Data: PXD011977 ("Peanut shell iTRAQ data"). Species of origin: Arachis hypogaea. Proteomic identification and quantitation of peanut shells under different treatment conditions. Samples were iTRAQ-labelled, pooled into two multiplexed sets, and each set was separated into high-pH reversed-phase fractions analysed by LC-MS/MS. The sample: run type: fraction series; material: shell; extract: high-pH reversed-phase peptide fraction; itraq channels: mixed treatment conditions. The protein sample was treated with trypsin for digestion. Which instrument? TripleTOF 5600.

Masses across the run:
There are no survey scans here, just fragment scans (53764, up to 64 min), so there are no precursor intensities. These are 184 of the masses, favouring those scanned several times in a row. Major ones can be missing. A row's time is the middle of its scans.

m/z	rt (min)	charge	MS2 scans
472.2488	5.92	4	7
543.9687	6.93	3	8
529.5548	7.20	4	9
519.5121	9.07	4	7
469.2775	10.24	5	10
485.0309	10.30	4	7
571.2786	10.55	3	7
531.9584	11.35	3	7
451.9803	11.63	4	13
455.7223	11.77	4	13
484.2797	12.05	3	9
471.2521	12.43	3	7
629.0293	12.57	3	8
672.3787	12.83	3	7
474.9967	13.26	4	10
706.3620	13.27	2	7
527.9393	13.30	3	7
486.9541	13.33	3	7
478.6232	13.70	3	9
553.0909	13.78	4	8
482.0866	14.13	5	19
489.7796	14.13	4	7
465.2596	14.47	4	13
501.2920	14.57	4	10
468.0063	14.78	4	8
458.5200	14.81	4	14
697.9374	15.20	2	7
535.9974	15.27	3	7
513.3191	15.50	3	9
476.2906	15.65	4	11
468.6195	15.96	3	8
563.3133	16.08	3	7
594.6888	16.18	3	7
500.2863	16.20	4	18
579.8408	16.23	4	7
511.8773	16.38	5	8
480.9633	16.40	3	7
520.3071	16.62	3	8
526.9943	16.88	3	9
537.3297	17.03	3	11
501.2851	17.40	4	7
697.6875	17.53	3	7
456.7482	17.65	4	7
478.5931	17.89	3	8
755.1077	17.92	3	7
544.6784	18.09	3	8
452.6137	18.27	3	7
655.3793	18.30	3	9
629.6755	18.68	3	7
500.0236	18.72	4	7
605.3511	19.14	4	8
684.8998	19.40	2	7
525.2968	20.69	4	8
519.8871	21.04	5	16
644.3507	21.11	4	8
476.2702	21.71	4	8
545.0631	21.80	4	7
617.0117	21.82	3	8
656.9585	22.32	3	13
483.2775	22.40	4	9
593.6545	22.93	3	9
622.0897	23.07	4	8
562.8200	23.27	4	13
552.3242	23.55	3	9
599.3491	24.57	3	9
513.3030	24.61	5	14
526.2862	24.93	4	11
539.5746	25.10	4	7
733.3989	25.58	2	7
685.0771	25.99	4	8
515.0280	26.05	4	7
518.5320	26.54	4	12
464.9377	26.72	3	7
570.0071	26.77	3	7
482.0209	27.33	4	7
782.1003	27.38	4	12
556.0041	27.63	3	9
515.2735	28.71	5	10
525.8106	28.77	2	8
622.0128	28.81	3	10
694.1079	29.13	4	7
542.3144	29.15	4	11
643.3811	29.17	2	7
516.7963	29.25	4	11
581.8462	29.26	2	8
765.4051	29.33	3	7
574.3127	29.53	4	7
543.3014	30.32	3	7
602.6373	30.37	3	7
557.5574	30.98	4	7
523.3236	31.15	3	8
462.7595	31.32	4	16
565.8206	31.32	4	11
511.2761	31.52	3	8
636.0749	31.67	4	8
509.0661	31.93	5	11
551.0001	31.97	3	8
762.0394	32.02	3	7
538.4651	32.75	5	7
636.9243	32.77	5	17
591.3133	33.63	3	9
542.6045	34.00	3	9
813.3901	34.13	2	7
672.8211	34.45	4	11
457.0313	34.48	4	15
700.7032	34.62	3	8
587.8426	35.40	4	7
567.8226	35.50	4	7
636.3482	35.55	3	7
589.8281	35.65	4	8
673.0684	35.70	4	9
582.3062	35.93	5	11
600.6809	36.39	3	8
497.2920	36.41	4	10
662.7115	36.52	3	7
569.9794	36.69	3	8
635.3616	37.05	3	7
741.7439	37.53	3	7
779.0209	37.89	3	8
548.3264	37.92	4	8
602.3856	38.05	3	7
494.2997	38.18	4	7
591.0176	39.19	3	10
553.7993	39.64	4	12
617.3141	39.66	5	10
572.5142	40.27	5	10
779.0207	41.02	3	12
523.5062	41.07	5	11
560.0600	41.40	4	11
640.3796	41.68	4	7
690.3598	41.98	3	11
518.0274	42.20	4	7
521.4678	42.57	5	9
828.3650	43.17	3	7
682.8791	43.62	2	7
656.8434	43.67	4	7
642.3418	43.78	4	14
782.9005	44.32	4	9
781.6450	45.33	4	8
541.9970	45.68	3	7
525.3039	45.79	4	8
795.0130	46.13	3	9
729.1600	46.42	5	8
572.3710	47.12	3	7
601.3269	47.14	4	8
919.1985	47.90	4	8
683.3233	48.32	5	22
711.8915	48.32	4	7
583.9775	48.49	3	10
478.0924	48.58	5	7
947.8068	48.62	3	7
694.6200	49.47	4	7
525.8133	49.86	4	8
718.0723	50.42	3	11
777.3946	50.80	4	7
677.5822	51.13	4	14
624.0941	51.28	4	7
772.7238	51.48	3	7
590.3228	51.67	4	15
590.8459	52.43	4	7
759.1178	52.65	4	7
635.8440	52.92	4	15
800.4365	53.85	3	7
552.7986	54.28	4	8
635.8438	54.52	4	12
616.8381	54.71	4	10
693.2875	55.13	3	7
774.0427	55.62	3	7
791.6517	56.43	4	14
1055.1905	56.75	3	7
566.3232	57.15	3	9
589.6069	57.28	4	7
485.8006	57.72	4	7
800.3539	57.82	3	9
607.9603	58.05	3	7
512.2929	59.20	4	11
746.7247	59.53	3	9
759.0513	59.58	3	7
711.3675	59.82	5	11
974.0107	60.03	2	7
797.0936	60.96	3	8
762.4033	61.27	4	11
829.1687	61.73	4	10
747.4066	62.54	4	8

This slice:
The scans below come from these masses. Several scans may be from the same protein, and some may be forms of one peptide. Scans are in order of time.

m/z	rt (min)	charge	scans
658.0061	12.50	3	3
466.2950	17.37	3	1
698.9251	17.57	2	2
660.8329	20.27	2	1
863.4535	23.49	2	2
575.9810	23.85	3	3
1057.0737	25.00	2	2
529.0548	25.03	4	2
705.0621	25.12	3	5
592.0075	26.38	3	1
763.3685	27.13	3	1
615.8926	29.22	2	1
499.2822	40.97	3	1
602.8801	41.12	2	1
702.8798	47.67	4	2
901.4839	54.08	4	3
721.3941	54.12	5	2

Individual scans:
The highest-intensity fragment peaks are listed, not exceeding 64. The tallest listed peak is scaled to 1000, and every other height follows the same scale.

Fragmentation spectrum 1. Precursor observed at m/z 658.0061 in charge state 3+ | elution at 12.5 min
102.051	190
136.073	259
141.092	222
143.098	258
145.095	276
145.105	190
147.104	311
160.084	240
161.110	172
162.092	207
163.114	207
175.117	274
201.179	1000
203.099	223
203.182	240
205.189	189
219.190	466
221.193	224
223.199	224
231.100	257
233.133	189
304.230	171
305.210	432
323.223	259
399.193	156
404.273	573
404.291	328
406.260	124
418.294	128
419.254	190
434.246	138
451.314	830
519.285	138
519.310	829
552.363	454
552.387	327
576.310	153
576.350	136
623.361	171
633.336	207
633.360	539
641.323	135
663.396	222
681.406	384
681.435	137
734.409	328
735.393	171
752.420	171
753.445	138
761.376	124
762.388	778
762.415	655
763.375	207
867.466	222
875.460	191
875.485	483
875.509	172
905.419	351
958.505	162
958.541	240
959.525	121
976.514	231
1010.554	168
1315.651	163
Peaks accounted for:
  451.31 y1
  552.36 y2
  681.41 y3
  867.47 y5
  434.25 y5^2+
  519.31 b2
  633.36 b4
  762.39 b5
  875.49 b6
  976.51 b7
  663.40 y3-H2O
  958.51 b7-H2O
  305.21 cleaved tag
Peptide candidates: {"[+304.2054]-VDGGELTEDAETK[+304.2054]": 0.99}
Protein: Pinin/SDK/MemA protein domain-containing protein (Ahy_A10g050730, A0A445BAC0)

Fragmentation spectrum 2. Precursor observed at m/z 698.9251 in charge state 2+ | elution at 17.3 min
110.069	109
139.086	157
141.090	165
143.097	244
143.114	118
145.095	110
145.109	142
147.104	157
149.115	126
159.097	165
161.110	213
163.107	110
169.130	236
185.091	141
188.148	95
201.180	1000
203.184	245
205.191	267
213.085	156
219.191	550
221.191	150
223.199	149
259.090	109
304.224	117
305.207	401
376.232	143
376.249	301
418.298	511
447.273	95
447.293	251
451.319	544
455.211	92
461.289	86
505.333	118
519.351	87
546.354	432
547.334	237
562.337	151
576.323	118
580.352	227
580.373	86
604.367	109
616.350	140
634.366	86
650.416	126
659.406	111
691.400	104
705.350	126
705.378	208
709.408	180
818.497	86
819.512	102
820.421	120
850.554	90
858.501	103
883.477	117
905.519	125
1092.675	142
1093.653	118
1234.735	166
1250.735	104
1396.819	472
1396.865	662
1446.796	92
Peaks accounted for:
  451.32 y1
  650.42 y3
  418.30 b1
  547.33 b2
  634.37 b3
  818.50 b5
  519.35 a2
  1396.87 precursor
Peptide candidates: {"[+304.2054]-IESLAQK[+304.2054]": 0.90}
Protein: NADP-dependent oxidoreductase domain-containing protein (Ahy_A06g027506, A0A445CNX1)

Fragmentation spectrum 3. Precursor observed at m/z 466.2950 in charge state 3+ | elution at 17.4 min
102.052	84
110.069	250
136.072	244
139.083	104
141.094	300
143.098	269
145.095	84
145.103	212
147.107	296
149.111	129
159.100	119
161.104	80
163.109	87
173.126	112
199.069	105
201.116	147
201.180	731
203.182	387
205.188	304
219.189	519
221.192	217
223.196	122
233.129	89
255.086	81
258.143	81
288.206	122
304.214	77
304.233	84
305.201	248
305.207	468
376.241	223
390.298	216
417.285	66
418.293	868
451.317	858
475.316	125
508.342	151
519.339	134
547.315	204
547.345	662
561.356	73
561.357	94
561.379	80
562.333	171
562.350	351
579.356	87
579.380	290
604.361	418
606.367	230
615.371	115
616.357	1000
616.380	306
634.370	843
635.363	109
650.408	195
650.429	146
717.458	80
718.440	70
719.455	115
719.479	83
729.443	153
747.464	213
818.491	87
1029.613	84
Same neutral mass as scan 2, in a different charge state and at about the same time. The peaks in common include scan 2's b1, b2, b3, b5, y1 and y3.
Peaks accounted for:
  451.32 y1
  579.38 y2
  650.41 y3
  418.29 b1
  547.35 b2
  634.37 b3
  747.46 b4
  818.49 b5
  562.35 y2-NH3
  616.36 b3-H2O
  729.44 b4-H2O
  390.30 a1
  519.34 a2
  606.37 a3
  719.46 a4
Peptide candidates: {"[+304.2054]-IESLAQK[+304.2054]": 0.99}
Protein: NADP-dependent oxidoreductase domain-containing protein (Ahy_A06g027506, A0A445CNX1)

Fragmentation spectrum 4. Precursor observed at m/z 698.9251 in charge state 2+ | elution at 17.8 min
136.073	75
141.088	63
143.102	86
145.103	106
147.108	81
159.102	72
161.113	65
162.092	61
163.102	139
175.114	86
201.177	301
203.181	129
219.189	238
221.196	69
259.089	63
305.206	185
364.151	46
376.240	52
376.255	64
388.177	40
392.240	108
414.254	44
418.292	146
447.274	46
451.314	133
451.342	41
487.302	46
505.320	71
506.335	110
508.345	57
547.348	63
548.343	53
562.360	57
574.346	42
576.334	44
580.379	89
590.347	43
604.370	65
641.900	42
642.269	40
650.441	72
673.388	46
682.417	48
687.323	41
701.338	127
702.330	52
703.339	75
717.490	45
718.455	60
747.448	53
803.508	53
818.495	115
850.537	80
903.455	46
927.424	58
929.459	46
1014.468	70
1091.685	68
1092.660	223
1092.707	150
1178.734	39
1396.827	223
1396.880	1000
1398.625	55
The same precursor as scan 2 and at about the same time. Shared peaks include that scan's b1, b2, b5 and y1.
Peaks accounted for:
  451.31 y1
  850.54 y5
  418.29 b1
  547.35 b2
  747.45 b4
  818.50 b5
  562.36 y2-NH3
Peptide candidates: {"[+304.2054]-IESLAQK[+304.2054]": 0.90}
Protein: NADP-dependent oxidoreductase domain-containing protein (Ahy_A06g027506, A0A445CNX1)

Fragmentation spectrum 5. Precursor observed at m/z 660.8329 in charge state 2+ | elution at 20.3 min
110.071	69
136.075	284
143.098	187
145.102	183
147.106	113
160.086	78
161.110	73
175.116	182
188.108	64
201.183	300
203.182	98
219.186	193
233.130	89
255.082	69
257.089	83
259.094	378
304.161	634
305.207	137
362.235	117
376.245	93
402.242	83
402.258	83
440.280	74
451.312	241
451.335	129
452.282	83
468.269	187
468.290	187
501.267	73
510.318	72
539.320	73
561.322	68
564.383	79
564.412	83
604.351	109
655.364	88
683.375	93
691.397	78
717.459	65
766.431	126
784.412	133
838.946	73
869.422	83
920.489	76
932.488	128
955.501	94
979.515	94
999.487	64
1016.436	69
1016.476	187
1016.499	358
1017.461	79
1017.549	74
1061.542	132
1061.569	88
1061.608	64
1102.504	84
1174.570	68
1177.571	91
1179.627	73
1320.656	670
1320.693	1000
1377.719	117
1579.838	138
Peaks accounted for:
  175.12 y1
  304.16 y2
  452.28 b1
  539.32 b2
  136.08 imm Y
Peptide candidates: {"[+304.2054]-FSLYSDER": 0.90}
Protein: DNA replication licensing factor MCM7 (Ahy_A06g027112, A0A445CMT0)

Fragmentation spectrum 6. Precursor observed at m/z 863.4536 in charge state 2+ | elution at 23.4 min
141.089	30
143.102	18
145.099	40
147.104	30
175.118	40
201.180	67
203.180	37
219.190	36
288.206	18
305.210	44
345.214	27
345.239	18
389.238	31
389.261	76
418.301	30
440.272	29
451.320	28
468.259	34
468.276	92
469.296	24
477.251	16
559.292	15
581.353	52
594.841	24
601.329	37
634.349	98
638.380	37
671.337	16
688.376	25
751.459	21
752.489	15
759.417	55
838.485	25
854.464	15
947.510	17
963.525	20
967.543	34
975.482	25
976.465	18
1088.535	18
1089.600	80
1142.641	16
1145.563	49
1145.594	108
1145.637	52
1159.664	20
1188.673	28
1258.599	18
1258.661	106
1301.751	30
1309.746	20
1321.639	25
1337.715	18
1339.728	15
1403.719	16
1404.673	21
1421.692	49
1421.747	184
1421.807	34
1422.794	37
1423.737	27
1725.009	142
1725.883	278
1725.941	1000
Peaks accounted for:
  175.12 y1
  288.21 y2
  601.33 y5
  688.38 y6
  975.48 y9
  1145.59 y11
  1258.66 y12
  468.28 b1
  581.35 b2
  638.38 b3
  751.46 b4
  838.49 b5
  967.54 b6
  1337.72 b10
  671.34 y6-NH3
  854.46 precursor-H2O^2+
  1725.94 precursor
  305.21 cleaved tag
Peptide candidates: {"[+304.2054]-YIGLSEASPDTIR": 0.99}
Protein: NADP-dependent oxidoreductase domain-containing protein (Ahy_A06g027506, A0A445CNX1)

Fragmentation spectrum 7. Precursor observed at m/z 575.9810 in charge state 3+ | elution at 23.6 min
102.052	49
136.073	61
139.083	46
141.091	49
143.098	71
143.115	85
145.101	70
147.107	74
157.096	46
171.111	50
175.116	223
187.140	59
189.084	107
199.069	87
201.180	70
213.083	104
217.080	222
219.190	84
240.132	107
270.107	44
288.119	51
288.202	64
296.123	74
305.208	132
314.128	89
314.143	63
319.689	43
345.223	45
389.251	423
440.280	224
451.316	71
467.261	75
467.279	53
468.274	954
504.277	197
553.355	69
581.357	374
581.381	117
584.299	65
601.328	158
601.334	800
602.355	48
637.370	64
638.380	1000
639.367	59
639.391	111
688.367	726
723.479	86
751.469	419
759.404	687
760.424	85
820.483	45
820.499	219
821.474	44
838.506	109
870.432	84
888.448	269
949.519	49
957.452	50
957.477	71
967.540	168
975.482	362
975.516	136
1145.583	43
Same neutral mass as scan 6, in a different charge state and at about the same time. Shared peaks include scan 6's b4, b6, y1, y2, y5, y6, y9 and y11.
Peaks accounted for:
  175.12 y1
  288.20 y2
  389.25 y3
  504.28 y4
  601.33 y5
  688.37 y6
  759.40 y7
  888.45 y8
  975.48 y9
  1145.58 y11
  468.27 b1
  581.36 b2
  638.38 b3
  751.47 b4
  838.51 b5
  967.54 b6
  584.30 y5-NH3
  870.43 y8-H2O
  957.45 y9-H2O
  820.48 b5-H2O
  949.52 b6-H2O
  440.28 a1
  553.36 a2
  217.08 int. SE
  270.11 int. SEA-H2O
  288.12 int. SEA
  136.07 imm Y
Peptide candidates: {"[+304.2054]-YIGLSEASPDTIR": 0.99}
Protein: NADP-dependent oxidoreductase domain-containing protein (Ahy_A06g027506, A0A445CNX1)

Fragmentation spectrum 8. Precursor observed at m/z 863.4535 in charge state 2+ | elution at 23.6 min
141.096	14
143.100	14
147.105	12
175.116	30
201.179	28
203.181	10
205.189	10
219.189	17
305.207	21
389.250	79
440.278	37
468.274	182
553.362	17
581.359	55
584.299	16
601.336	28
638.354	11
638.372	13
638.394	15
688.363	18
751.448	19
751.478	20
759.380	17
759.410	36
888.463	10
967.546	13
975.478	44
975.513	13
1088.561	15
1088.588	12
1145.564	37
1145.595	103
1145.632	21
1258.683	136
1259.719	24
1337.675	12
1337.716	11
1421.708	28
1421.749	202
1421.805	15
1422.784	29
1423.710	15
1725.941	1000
The same precursor as scan 6 and at about the same time. Shared peaks include that scan's b3, b6, y1, y5, y6, y9, y11 and y12.
Peaks accounted for:
  175.12 y1
  389.25 y3
  601.34 y5
  688.36 y6
  759.41 y7
  975.48 y9
  1088.56 y10
  1145.60 y11
  1258.68 y12
  468.27 b1
  581.36 b2
  638.37 b3
  751.48 b4
  967.55 b6
  1337.68 b10
  584.30 y5-NH3
  440.28 a1
  553.36 a2
  1725.94 precursor
Peptide candidates: {"[+304.2054]-YIGLSEASPDTIR": 0.99}
Protein: NADP-dependent oxidoreductase domain-containing protein (Ahy_A06g027506, A0A445CNX1)

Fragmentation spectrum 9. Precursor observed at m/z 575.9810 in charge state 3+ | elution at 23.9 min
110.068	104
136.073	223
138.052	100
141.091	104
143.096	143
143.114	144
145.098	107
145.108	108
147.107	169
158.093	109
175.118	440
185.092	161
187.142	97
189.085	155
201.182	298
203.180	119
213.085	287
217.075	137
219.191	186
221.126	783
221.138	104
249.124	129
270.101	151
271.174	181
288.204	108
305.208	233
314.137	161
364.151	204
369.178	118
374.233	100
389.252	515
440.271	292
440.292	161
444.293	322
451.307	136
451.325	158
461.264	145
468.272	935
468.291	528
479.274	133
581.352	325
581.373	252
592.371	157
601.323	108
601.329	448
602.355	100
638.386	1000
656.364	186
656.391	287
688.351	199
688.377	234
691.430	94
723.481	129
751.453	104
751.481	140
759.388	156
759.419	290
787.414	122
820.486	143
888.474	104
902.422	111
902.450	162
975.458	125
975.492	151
Same precursor as scan 7 and at about the same time. The peaks in common include scan 7's b3, b4, y1, y2, y3, y5, y6 and y7.
Peaks accounted for:
  175.12 y1
  288.20 y2
  389.25 y3
  601.33 y5
  688.35 y6
  759.39 y7
  975.46 y9
  468.27 b1
  581.35 b2
  638.39 b3
  751.45 b4
  158.09 y1-NH3
  271.17 y2-NH3
  820.49 b5-H2O
  440.27 a1
  136.07 imm Y
  305.21 cleaved tag
Peptide candidates: {"[+304.2054]-YIGLSEASPDTIR": 0.99}
Protein: NADP-dependent oxidoreductase domain-containing protein (Ahy_A06g027506, A0A445CNX1)

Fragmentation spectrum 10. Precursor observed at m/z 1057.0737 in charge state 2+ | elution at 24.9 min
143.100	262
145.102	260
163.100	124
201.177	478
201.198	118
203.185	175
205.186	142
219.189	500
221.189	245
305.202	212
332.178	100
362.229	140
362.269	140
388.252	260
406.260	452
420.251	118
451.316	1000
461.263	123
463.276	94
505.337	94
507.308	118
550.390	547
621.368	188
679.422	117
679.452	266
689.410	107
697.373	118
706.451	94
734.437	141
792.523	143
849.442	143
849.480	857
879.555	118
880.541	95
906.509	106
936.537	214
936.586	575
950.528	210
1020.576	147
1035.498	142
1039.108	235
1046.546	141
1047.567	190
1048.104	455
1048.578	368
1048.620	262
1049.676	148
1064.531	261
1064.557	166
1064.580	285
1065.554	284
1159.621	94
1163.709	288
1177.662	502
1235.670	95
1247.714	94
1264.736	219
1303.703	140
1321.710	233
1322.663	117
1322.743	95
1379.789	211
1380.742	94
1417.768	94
Peaks accounted for:
  451.32 y1
  550.39 y2
  679.42 y3
  792.52 y4
  879.56 y5
  936.59 y6
  1049.68 y7
  1163.71 y8
  1264.74 y9
  1379.79 y10
  406.26 b1
  507.31 b2
  734.44 b4
  849.48 b5
  950.53 b6
  1064.56 b7
  1177.66 b8
  1321.71 b10
  1247.71 y9-NH3
  1046.55 b7-H2O
  1159.62 b8-H2O
  1303.70 b10-H2O
  1417.77 b11-NH3
  1048.10 precursor-H2O^2+
  1048.58 precursor-NH3^2+
Peptide candidates: {"[+304.2054]-TTNLDTNIGSLEVK[+304.2054]": 0.99}
Protein: a variant or close relative of NADP-dependent oxidoreductase domain-containing protein (Ahy_A06g027506, A0A445CNX1)

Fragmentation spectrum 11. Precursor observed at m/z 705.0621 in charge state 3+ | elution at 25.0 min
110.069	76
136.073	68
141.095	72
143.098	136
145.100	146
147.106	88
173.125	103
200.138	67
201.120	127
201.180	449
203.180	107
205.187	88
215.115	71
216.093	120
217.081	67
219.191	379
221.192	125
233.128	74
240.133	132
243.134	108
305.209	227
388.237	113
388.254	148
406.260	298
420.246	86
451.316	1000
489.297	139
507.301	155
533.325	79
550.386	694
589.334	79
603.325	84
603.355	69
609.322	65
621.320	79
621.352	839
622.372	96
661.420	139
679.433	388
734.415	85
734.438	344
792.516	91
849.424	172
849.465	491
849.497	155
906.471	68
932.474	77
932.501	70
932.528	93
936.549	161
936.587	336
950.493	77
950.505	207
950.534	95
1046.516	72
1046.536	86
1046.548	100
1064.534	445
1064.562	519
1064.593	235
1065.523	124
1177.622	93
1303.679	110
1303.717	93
Same neutral mass as scan 10, at another charge and at about the same time. The peaks in common include scan 10's b2, b4, b5, b7, y1, y2, y3 and y4.
Peaks accounted for:
  451.32 y1
  550.39 y2
  679.43 y3
  792.52 y4
  936.55 y6
  406.26 b1
  507.30 b2
  621.35 b3
  734.44 b4
  849.47 b5
  950.51 b6
  1064.56 b7
  1177.62 b8
  661.42 y3-H2O
  388.25 y4-NH3^2+
  489.30 b2-H2O
  932.50 b6-H2O
  1046.54 b7-H2O
  1303.68 b10-H2O
  217.08 int. DT
  243.13 int. LE
Peptide candidates: {"[+304.2054]-TTNLDTNIGSLEVK[+304.2054]": 0.99}
Protein: a variant or close relative of NADP-dependent oxidoreductase domain-containing protein (Ahy_A06g027506, A0A445CNX1)

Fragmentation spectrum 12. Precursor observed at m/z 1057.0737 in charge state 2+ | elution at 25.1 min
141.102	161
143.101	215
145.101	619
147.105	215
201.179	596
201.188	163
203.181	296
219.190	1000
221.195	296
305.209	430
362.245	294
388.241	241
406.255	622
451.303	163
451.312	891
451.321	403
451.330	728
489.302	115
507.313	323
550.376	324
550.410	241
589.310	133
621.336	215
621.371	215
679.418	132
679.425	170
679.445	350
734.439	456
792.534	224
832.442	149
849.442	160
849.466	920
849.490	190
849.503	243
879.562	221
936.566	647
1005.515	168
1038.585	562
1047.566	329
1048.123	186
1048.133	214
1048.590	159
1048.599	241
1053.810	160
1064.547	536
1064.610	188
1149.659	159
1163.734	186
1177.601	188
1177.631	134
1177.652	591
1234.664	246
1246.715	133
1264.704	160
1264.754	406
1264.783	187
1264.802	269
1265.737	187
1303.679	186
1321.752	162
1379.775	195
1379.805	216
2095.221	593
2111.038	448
Same precursor as scan 10 and at about the same time. Recurring here: that scan's b5, b7, y1, y3, y5, y6, y9 and y10.
Peaks accounted for:
  451.32 y1
  550.38 y2
  679.43 y3
  879.56 y5
  936.57 y6
  1264.75 y9
  1379.78 y10
  406.26 b1
  507.31 b2
  734.44 b4
  849.47 b5
  1064.55 b7
  1177.63 b8
  1234.66 b9
  1246.72 y9-H2O
  489.30 b2-H2O
  832.44 b5-NH3
  1303.68 b10-H2O
  1048.59 precursor-NH3^2+
Peptide candidates: {"[+304.2054]-TTNLDTNIGSLEVK[+304.2054]": 0.99}
Protein: a variant or close relative of NADP-dependent oxidoreductase domain-containing protein (Ahy_A06g027506, A0A445CNX1)

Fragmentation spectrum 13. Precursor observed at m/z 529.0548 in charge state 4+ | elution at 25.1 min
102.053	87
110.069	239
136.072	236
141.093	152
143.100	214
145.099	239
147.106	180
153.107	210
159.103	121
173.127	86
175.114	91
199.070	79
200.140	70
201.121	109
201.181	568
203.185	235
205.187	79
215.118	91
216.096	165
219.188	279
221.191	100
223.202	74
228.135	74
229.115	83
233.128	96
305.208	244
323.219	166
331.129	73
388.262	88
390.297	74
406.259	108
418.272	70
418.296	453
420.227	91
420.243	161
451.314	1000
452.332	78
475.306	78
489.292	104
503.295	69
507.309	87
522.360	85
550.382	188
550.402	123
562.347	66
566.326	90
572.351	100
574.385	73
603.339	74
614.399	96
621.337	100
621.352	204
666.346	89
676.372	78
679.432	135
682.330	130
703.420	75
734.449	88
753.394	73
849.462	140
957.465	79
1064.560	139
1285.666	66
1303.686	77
Same neutral mass as scan 11, at another charge and at about the same time. The peaks in common include scan 11's b2, b3, b4, b5, b7, y1, y2 and y3.
Peaks accounted for:
  451.31 y1
  550.38 y2
  679.43 y3
  406.26 b1
  507.31 b2
  621.35 b3
  734.45 b4
  849.46 b5
  1064.56 b7
  489.29 b2-H2O
  603.34 b3-H2O
  1303.69 b10-H2O
Peptide candidates: {"[+304.2054]-TTNLDTNIGSLEVK[+304.2054]": 0.99}
Protein: a variant or close relative of NADP-dependent oxidoreductase domain-containing protein (Ahy_A06g027506, A0A445CNX1)

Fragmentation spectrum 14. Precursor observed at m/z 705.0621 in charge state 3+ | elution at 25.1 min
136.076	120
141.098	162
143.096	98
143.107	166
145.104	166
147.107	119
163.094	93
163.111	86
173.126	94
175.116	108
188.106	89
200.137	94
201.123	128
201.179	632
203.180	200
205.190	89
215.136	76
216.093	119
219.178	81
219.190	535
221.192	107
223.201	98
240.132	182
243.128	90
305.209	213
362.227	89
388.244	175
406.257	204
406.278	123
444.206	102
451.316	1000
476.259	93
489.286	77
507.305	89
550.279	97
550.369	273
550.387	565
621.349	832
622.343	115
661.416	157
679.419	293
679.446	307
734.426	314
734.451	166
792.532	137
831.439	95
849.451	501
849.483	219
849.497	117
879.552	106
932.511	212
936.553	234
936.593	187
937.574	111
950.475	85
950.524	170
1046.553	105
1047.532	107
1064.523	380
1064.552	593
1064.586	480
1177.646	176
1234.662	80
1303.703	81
Same precursor as scan 11 and at about the same time. Shared peaks include scan 11's b5, b6, b7, b8, y1, y2, y3 and y6.
Peaks accounted for:
  451.32 y1
  550.39 y2
  679.42 y3
  879.55 y5
  936.55 y6
  406.26 b1
  507.31 b2
  621.35 b3
  734.43 b4
  849.45 b5
  950.52 b6
  1064.55 b7
  1177.65 b8
  1234.66 b9
  661.42 y3-H2O
  388.24 y4-NH3^2+
  831.44 b5-H2O
  932.51 b6-H2O
  1046.55 b7-H2O
  1047.53 b7-NH3
  1303.70 b10-H2O
  173.13 int. SL-CO
  201.12 int. SL
  444.21 int. TNLD
  305.21 cleaved tag
Peptide candidates: {"[+304.2054]-TTNLDTNIGSLEVK[+304.2054]": 0.99}
Protein: a variant or close relative of NADP-dependent oxidoreductase domain-containing protein (Ahy_A06g027506, A0A445CNX1)

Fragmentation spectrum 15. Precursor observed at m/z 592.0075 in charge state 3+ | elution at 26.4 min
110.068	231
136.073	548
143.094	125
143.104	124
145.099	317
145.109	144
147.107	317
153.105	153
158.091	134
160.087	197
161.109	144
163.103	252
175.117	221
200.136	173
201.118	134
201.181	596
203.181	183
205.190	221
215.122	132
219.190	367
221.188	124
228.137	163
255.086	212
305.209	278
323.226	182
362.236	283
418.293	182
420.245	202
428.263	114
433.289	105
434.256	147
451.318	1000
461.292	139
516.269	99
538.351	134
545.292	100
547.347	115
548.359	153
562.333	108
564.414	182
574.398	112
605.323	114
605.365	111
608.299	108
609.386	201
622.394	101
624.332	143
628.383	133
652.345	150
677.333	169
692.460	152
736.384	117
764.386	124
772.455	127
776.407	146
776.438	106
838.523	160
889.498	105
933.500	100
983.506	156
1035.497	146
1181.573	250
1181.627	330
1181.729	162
Peaks accounted for:
  451.32 y1
  538.35 y2
  609.39 y3
  772.46 y4
  362.24 b1
  677.33 b4
  776.41 b5
  889.50 b6
  605.37 y8-NH3^2+
  136.07 imm Y
Peptide candidates: {"[+304.2054]-GAN[+0.9840]EVLLYASK[+304.2054]": 0.60}
Protein: Serine aminopeptidase S33 domain-containing protein (Ahy_B01g054973, A0A445AUM7), if the peptide is right

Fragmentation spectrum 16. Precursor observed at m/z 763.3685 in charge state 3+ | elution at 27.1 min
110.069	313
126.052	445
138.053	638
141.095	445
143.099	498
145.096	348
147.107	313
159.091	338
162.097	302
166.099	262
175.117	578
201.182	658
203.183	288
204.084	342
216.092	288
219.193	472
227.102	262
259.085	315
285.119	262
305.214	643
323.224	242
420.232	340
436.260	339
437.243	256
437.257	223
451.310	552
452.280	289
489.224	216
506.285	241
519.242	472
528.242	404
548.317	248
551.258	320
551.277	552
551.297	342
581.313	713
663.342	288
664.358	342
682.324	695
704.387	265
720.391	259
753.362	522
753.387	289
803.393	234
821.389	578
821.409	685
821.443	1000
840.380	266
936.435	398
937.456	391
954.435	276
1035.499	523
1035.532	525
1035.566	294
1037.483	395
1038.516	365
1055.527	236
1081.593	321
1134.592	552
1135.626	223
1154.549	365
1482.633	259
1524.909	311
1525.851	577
Peaks accounted for:
  175.12 y1
  437.26 y3
  663.34 y5
  821.41 y7
  936.44 y8
  1035.50 y9
  1134.59 y10
  436.26 b1
  551.28 b2
  682.32 b3
  753.36 b4
  840.38 b5
  954.44 b6
  1154.55 b8
  420.23 y3-NH3
  803.39 y7-H2O
  1037.48 b7-H2O
  305.21 cleaved tag
Peptide candidates: {"[+304.2054]-MDMASNTVVVN[+0.9840]GTPEYVR": 0.99}
Protein: NADP-dependent oxidoreductase domain-containing protein (Ahy_A06g027506, A0A445CNX1)

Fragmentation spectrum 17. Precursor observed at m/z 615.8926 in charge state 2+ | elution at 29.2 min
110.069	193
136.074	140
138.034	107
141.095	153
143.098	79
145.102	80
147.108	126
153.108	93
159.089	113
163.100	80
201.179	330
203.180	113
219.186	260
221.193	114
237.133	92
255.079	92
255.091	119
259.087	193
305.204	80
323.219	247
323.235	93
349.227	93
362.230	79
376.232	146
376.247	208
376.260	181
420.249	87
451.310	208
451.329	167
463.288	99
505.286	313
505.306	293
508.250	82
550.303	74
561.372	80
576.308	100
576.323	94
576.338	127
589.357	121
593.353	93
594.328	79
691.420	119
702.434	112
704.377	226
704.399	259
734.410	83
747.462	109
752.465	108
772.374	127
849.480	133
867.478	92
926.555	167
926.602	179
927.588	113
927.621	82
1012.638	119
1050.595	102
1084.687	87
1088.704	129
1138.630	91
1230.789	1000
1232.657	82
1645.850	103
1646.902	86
Peaks accounted for:
  362.23 b1
  589.36 b3
  702.43 b4
  926.56 b6-NH3
  561.37 a3
  1230.79 precursor
Peptide candidates: {"[+304.2054]-GNLILQLR": 0.85}
Protein: DNA replication licensing factor MCM7 (Ahy_A06g027112, A0A445CMT0)

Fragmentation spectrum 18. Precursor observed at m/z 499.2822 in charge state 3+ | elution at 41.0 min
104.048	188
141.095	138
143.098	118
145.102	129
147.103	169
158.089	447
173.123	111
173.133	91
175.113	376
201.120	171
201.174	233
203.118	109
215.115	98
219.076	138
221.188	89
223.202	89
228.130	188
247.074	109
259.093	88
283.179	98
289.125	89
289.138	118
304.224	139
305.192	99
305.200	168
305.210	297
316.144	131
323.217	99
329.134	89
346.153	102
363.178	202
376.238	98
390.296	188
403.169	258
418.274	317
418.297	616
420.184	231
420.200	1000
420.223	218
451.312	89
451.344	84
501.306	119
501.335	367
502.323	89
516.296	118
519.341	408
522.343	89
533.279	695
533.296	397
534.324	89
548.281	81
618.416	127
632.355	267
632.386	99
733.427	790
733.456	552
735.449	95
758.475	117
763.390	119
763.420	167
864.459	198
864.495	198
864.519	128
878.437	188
Peaks accounted for:
  363.18 y3
  420.20 y4
  533.28 y5
  632.36 y6
  763.39 y7
  878.44 y8
  418.30 b1
  519.34 b2
  618.42 b3
  733.43 b4
  864.50 b5
  158.09 y1-NH3
  289.14 y2-NH3
  346.15 y3-NH3
  403.17 y4-NH3
  501.34 b2-H2O
  390.30 a1
  247.07 int. DM
  305.21 cleaved tag
Peptide candidates: {"[+304.2054]-ITVDMVLGGMR": 0.99}
Protein: Citrate synthase (Ahy_B08g090967, A0A444Y174)

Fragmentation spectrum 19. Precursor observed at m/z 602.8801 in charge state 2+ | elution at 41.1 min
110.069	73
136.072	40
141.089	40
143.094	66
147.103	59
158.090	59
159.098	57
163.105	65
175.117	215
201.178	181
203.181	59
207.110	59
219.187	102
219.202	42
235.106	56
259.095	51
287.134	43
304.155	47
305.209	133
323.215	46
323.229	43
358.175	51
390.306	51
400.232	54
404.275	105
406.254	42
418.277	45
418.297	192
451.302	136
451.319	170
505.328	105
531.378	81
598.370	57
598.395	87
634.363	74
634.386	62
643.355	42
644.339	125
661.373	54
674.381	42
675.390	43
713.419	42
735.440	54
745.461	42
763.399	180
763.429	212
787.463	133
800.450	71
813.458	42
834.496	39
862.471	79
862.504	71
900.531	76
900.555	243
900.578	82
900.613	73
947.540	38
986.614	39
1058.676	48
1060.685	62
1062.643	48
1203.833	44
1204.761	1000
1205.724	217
Peaks accounted for:
  175.12 y1
  304.16 y2
  674.38 y6
  787.46 y7
  418.30 b1
  531.38 b2
  158.09 y1-NH3
  287.13 y2-NH3
  358.18 y3-NH3
  390.31 a1
  305.21 cleaved tag
Peptide candidates: {"[+304.2054]-LLSLVAER": 0.45, "[+304.2054]-LLSIVAER": 0.45}
Protein: MINDY deubiquitinase domain-containing protein (Ahy_B05g079158, A0A444Z918)

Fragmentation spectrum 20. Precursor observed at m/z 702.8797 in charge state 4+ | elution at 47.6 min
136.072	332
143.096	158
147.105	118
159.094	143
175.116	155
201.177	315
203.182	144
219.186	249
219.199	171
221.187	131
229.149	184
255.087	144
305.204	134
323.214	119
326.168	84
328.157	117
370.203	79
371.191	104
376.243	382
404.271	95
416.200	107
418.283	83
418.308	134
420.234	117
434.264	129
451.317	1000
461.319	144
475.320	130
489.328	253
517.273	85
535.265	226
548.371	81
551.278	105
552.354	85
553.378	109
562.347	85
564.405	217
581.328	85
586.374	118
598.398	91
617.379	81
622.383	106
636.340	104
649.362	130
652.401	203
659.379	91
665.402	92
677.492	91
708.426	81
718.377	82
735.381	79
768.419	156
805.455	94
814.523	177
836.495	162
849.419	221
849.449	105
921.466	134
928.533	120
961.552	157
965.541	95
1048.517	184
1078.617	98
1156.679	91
Peaks accounted for:
  451.32 y1
  564.41 y2
  677.49 y3
  420.23 b1
  535.27 b2
  735.38 b4
  849.42 b5
  1048.52 b7
  371.19 int. IQE
Peptide candidates: {"[+304.2054]-DDLSNAQLQIQELNDELLK[+304.2054] selected as M+1": 0.60, "[+304.2054]-DDLSNAQLQIQELN[+0.9840]DELLK[+304.2054]": 0.20, "[+304.2054]-DDLSNAQLQIQ[+0.9840]ELNDELLK[+304.2054]": 0.05, "[+304.2054]-DDLSNAQLQ[+0.9840]IQELNDELLK[+304.2054]": 0.05}
Protein: MAR-binding filament-like protein (Ahy_B09g094794, A0A444XCB3)

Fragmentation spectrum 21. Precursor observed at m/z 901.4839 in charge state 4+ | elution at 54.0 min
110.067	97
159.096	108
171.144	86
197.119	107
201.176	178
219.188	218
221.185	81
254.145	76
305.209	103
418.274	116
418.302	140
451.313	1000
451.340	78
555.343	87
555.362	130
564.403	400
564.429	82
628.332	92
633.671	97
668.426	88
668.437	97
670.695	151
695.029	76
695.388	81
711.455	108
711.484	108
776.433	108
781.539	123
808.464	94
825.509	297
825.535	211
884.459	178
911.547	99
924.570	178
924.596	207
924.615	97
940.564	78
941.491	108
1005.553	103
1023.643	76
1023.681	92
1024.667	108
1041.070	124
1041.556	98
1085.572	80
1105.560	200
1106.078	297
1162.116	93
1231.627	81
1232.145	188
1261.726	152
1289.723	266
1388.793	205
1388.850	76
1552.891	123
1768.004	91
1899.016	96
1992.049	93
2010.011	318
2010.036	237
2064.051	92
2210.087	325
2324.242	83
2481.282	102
Peaks accounted for:
  451.31 y1
  564.40 y2
  711.48 y3
  825.51 y4
  924.57 y5
  1023.64 y6
  418.30 b1
  555.36 b2
  668.44 b3
  1289.72 b9
  1388.79 b10
  776.43 b11^2+
  884.46 b13^2+
  941.49 b14^2+
  2010.04 b15
  670.70 b15^3+
  2210.09 b17
  1105.56 b17^2+
  1162.12 b18^2+
  2481.28 b20
  1992.05 b15-H2O
  2064.05 b16-NH3
  1232.15 b20-H2O^2+
  1261.73 a9
Peptide candidates: {"[+304.2054]-LHIIEGANHVYTDNQAELASVVVNFIK[+304.2054]": 0.99}
Protein: Serine aminopeptidase S33 domain-containing protein (Ahy_B01g054973, A0A445AUM7)

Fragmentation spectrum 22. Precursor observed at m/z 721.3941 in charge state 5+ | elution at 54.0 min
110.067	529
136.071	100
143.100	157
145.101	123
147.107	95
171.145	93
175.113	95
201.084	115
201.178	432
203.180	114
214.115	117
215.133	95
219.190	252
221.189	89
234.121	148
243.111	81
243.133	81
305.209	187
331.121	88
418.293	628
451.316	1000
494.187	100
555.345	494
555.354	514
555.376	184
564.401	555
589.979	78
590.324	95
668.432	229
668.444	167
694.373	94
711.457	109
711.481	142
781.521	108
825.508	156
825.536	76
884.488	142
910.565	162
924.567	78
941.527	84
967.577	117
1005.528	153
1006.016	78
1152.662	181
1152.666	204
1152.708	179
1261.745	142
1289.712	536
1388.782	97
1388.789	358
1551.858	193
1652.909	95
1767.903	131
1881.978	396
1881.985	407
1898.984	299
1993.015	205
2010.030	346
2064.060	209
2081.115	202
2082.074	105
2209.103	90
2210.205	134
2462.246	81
The same neutral mass as scan 21, in a different charge state and at about the same time. Shared peaks include that scan's b9, b10, b15, y1, y2, y3, y4 and y5.
Peaks accounted for:
  451.32 y1
  564.40 y2
  711.48 y3
  825.51 y4
  924.57 y5
  418.29 b1
  555.35 b2
  668.44 b3
  781.52 b4
  910.57 b5
  967.58 b6
  1152.67 b8
  1289.71 b9
  1388.79 b10
  1551.86 b11
  1652.91 b12
  1767.90 b13
  589.98 b13^3+
  1881.98 b14
  2010.03 b15
  1005.53 b15^2+
  694.37 b16^3+
  1993.02 b15-NH3
  2064.06 b16-NH3
  243.11 int. NQ
  243.13 int. IE
  331.12 int. TDN
  494.19 int. YTDN
  305.21 cleaved tag
Peptide candidates: {"[+304.2054]-LHIIEGANHVYTDNQAELASVVVNFIK[+304.2054]": 0.99}
Protein: Serine aminopeptidase S33 domain-containing protein (Ahy_B01g054973, A0A445AUM7)

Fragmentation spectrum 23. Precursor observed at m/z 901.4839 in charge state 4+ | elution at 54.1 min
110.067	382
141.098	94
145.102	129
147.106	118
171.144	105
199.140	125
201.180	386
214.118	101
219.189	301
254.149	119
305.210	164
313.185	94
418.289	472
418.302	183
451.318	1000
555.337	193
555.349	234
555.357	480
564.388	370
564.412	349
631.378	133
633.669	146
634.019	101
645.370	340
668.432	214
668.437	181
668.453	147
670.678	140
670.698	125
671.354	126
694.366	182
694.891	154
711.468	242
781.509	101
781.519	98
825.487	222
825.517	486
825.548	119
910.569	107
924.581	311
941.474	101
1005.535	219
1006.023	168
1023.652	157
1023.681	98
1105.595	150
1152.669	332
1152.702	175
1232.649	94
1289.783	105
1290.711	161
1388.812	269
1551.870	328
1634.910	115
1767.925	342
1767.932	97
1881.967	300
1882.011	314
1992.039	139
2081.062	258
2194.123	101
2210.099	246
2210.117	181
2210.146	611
The same precursor as scan 21 and at about the same time. Recurring here: scan 21's b14^2+, b17, y1, y2, y3, y4, y5 and y6.
Peaks accounted for:
  451.32 y1
  564.41 y2
  711.47 y3
  825.52 y4
  924.58 y5
  1023.65 y6
  418.30 b1
  555.36 b2
  668.44 b3
  781.52 b4
  910.57 b5
  1152.67 b8
  645.37 b9^2+
  1388.81 b10
  694.89 b10^2+
  1551.87 b11
  1767.93 b13
  1881.97 b14
  941.47 b14^2+
  1005.54 b15^2+
  670.68 b15^3+
  2081.06 b16
  694.37 b16^3+
  2210.12 b17
  1634.91 b12-H2O
  1992.04 b15-H2O
  214.12 int. VN
  313.19 int. VVN
  305.21 cleaved tag
Peptide candidates: {"[+304.2054]-LHIIEGANHVYTDNQAELASVVVNFIK[+304.2054]": 0.99}
Protein: Serine aminopeptidase S33 domain-containing protein (Ahy_B01g054973, A0A445AUM7)

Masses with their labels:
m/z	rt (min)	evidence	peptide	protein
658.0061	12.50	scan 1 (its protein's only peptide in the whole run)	[+304.2054]-VDGGELTEDAETK[+304.2054]	Pinin/SDK/MemA protein domain-containing protein (A0A445BAC0) (rests on one peptide)
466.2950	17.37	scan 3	[+304.2054]-IESLAQK[+304.2054]	NADP-dependent oxidoreductase domain-containing protein (A0A445CNX1)
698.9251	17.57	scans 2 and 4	[+304.2054]-IESLAQK[+304.2054]	NADP-dependent oxidoreductase domain-containing protein (A0A445CNX1)
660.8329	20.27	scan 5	[+304.2054]-FSLYSDER	DNA replication licensing factor MCM7 (A0A445CMT0)
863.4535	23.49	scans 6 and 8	[+304.2054]-YIGLSEASPDTIR	NADP-dependent oxidoreductase domain-containing protein (A0A445CNX1)
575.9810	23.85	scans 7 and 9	[+304.2054]-YIGLSEASPDTIR	NADP-dependent oxidoreductase domain-containing protein (A0A445CNX1)
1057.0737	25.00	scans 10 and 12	[+304.2054]-TTNLDTNIGSLEVK[+304.2054]	a variant or close relative of NADP-dependent oxidoreductase domain-containing protein (A0A445CNX1)
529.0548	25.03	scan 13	[+304.2054]-TTNLDTNIGSLEVK[+304.2054]	a variant or close relative of NADP-dependent oxidoreductase domain-containing protein (A0A445CNX1)
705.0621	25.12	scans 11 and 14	[+304.2054]-TTNLDTNIGSLEVK[+304.2054]	a variant or close relative of NADP-dependent oxidoreductase domain-containing protein (A0A445CNX1)
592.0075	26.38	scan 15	[+304.2054]-GAN[+0.9840]EVLLYASK[+304.2054] (uncertain)	Serine aminopeptidase S33 domain-containing protein (A0A445AUM7), if the peptide is right
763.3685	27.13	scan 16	[+304.2054]-MDMASNTVVVN[+0.9840]GTPEYVR	NADP-dependent oxidoreductase domain-containing protein (A0A445CNX1)
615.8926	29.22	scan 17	[+304.2054]-GNLILQLR	DNA replication licensing factor MCM7 (A0A445CMT0)
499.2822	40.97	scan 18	[+304.2054]-ITVDMVLGGMR	Citrate synthase (A0A444Y174)
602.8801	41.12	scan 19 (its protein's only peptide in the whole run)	[+304.2054]-LLSLVAER (I or L uncertain)	MINDY deubiquitinase domain-containing protein (A0A444Z918) (rests on one peptide)
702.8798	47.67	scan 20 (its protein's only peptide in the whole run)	[+304.2054]-DDLSNAQLQIQELNDELLK[+304.2054] selected as M+1 (uncertain)	MAR-binding filament-like protein (A0A444XCB3) (rests on one peptide)
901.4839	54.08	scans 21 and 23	[+304.2054]-LHIIEGANHVYTDNQAELASVVVNFIK[+304.2054]	Serine aminopeptidase S33 domain-containing protein (A0A445AUM7)
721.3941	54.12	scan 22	[+304.2054]-LHIIEGANHVYTDNQAELASVVVNFIK[+304.2054]	Serine aminopeptidase S33 domain-containing protein (A0A445AUM7)

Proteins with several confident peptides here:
- Scans 2, 3, 4, 6, 7, 8, 9, 10, 11, 12, 13, 14 and 16: 4 peptides of NADP-dependent oxidoreductase domain-containing protein (Ahy_A06g027506, A0A445CNX1) or of its close relatives.
- Scans 5 and 17: 2 peptides of DNA replication licensing factor MCM7 (Ahy_A06g027112, A0A445CMT0). These scans cover residues 807-814 and 1233-1240 of its 1312 residues.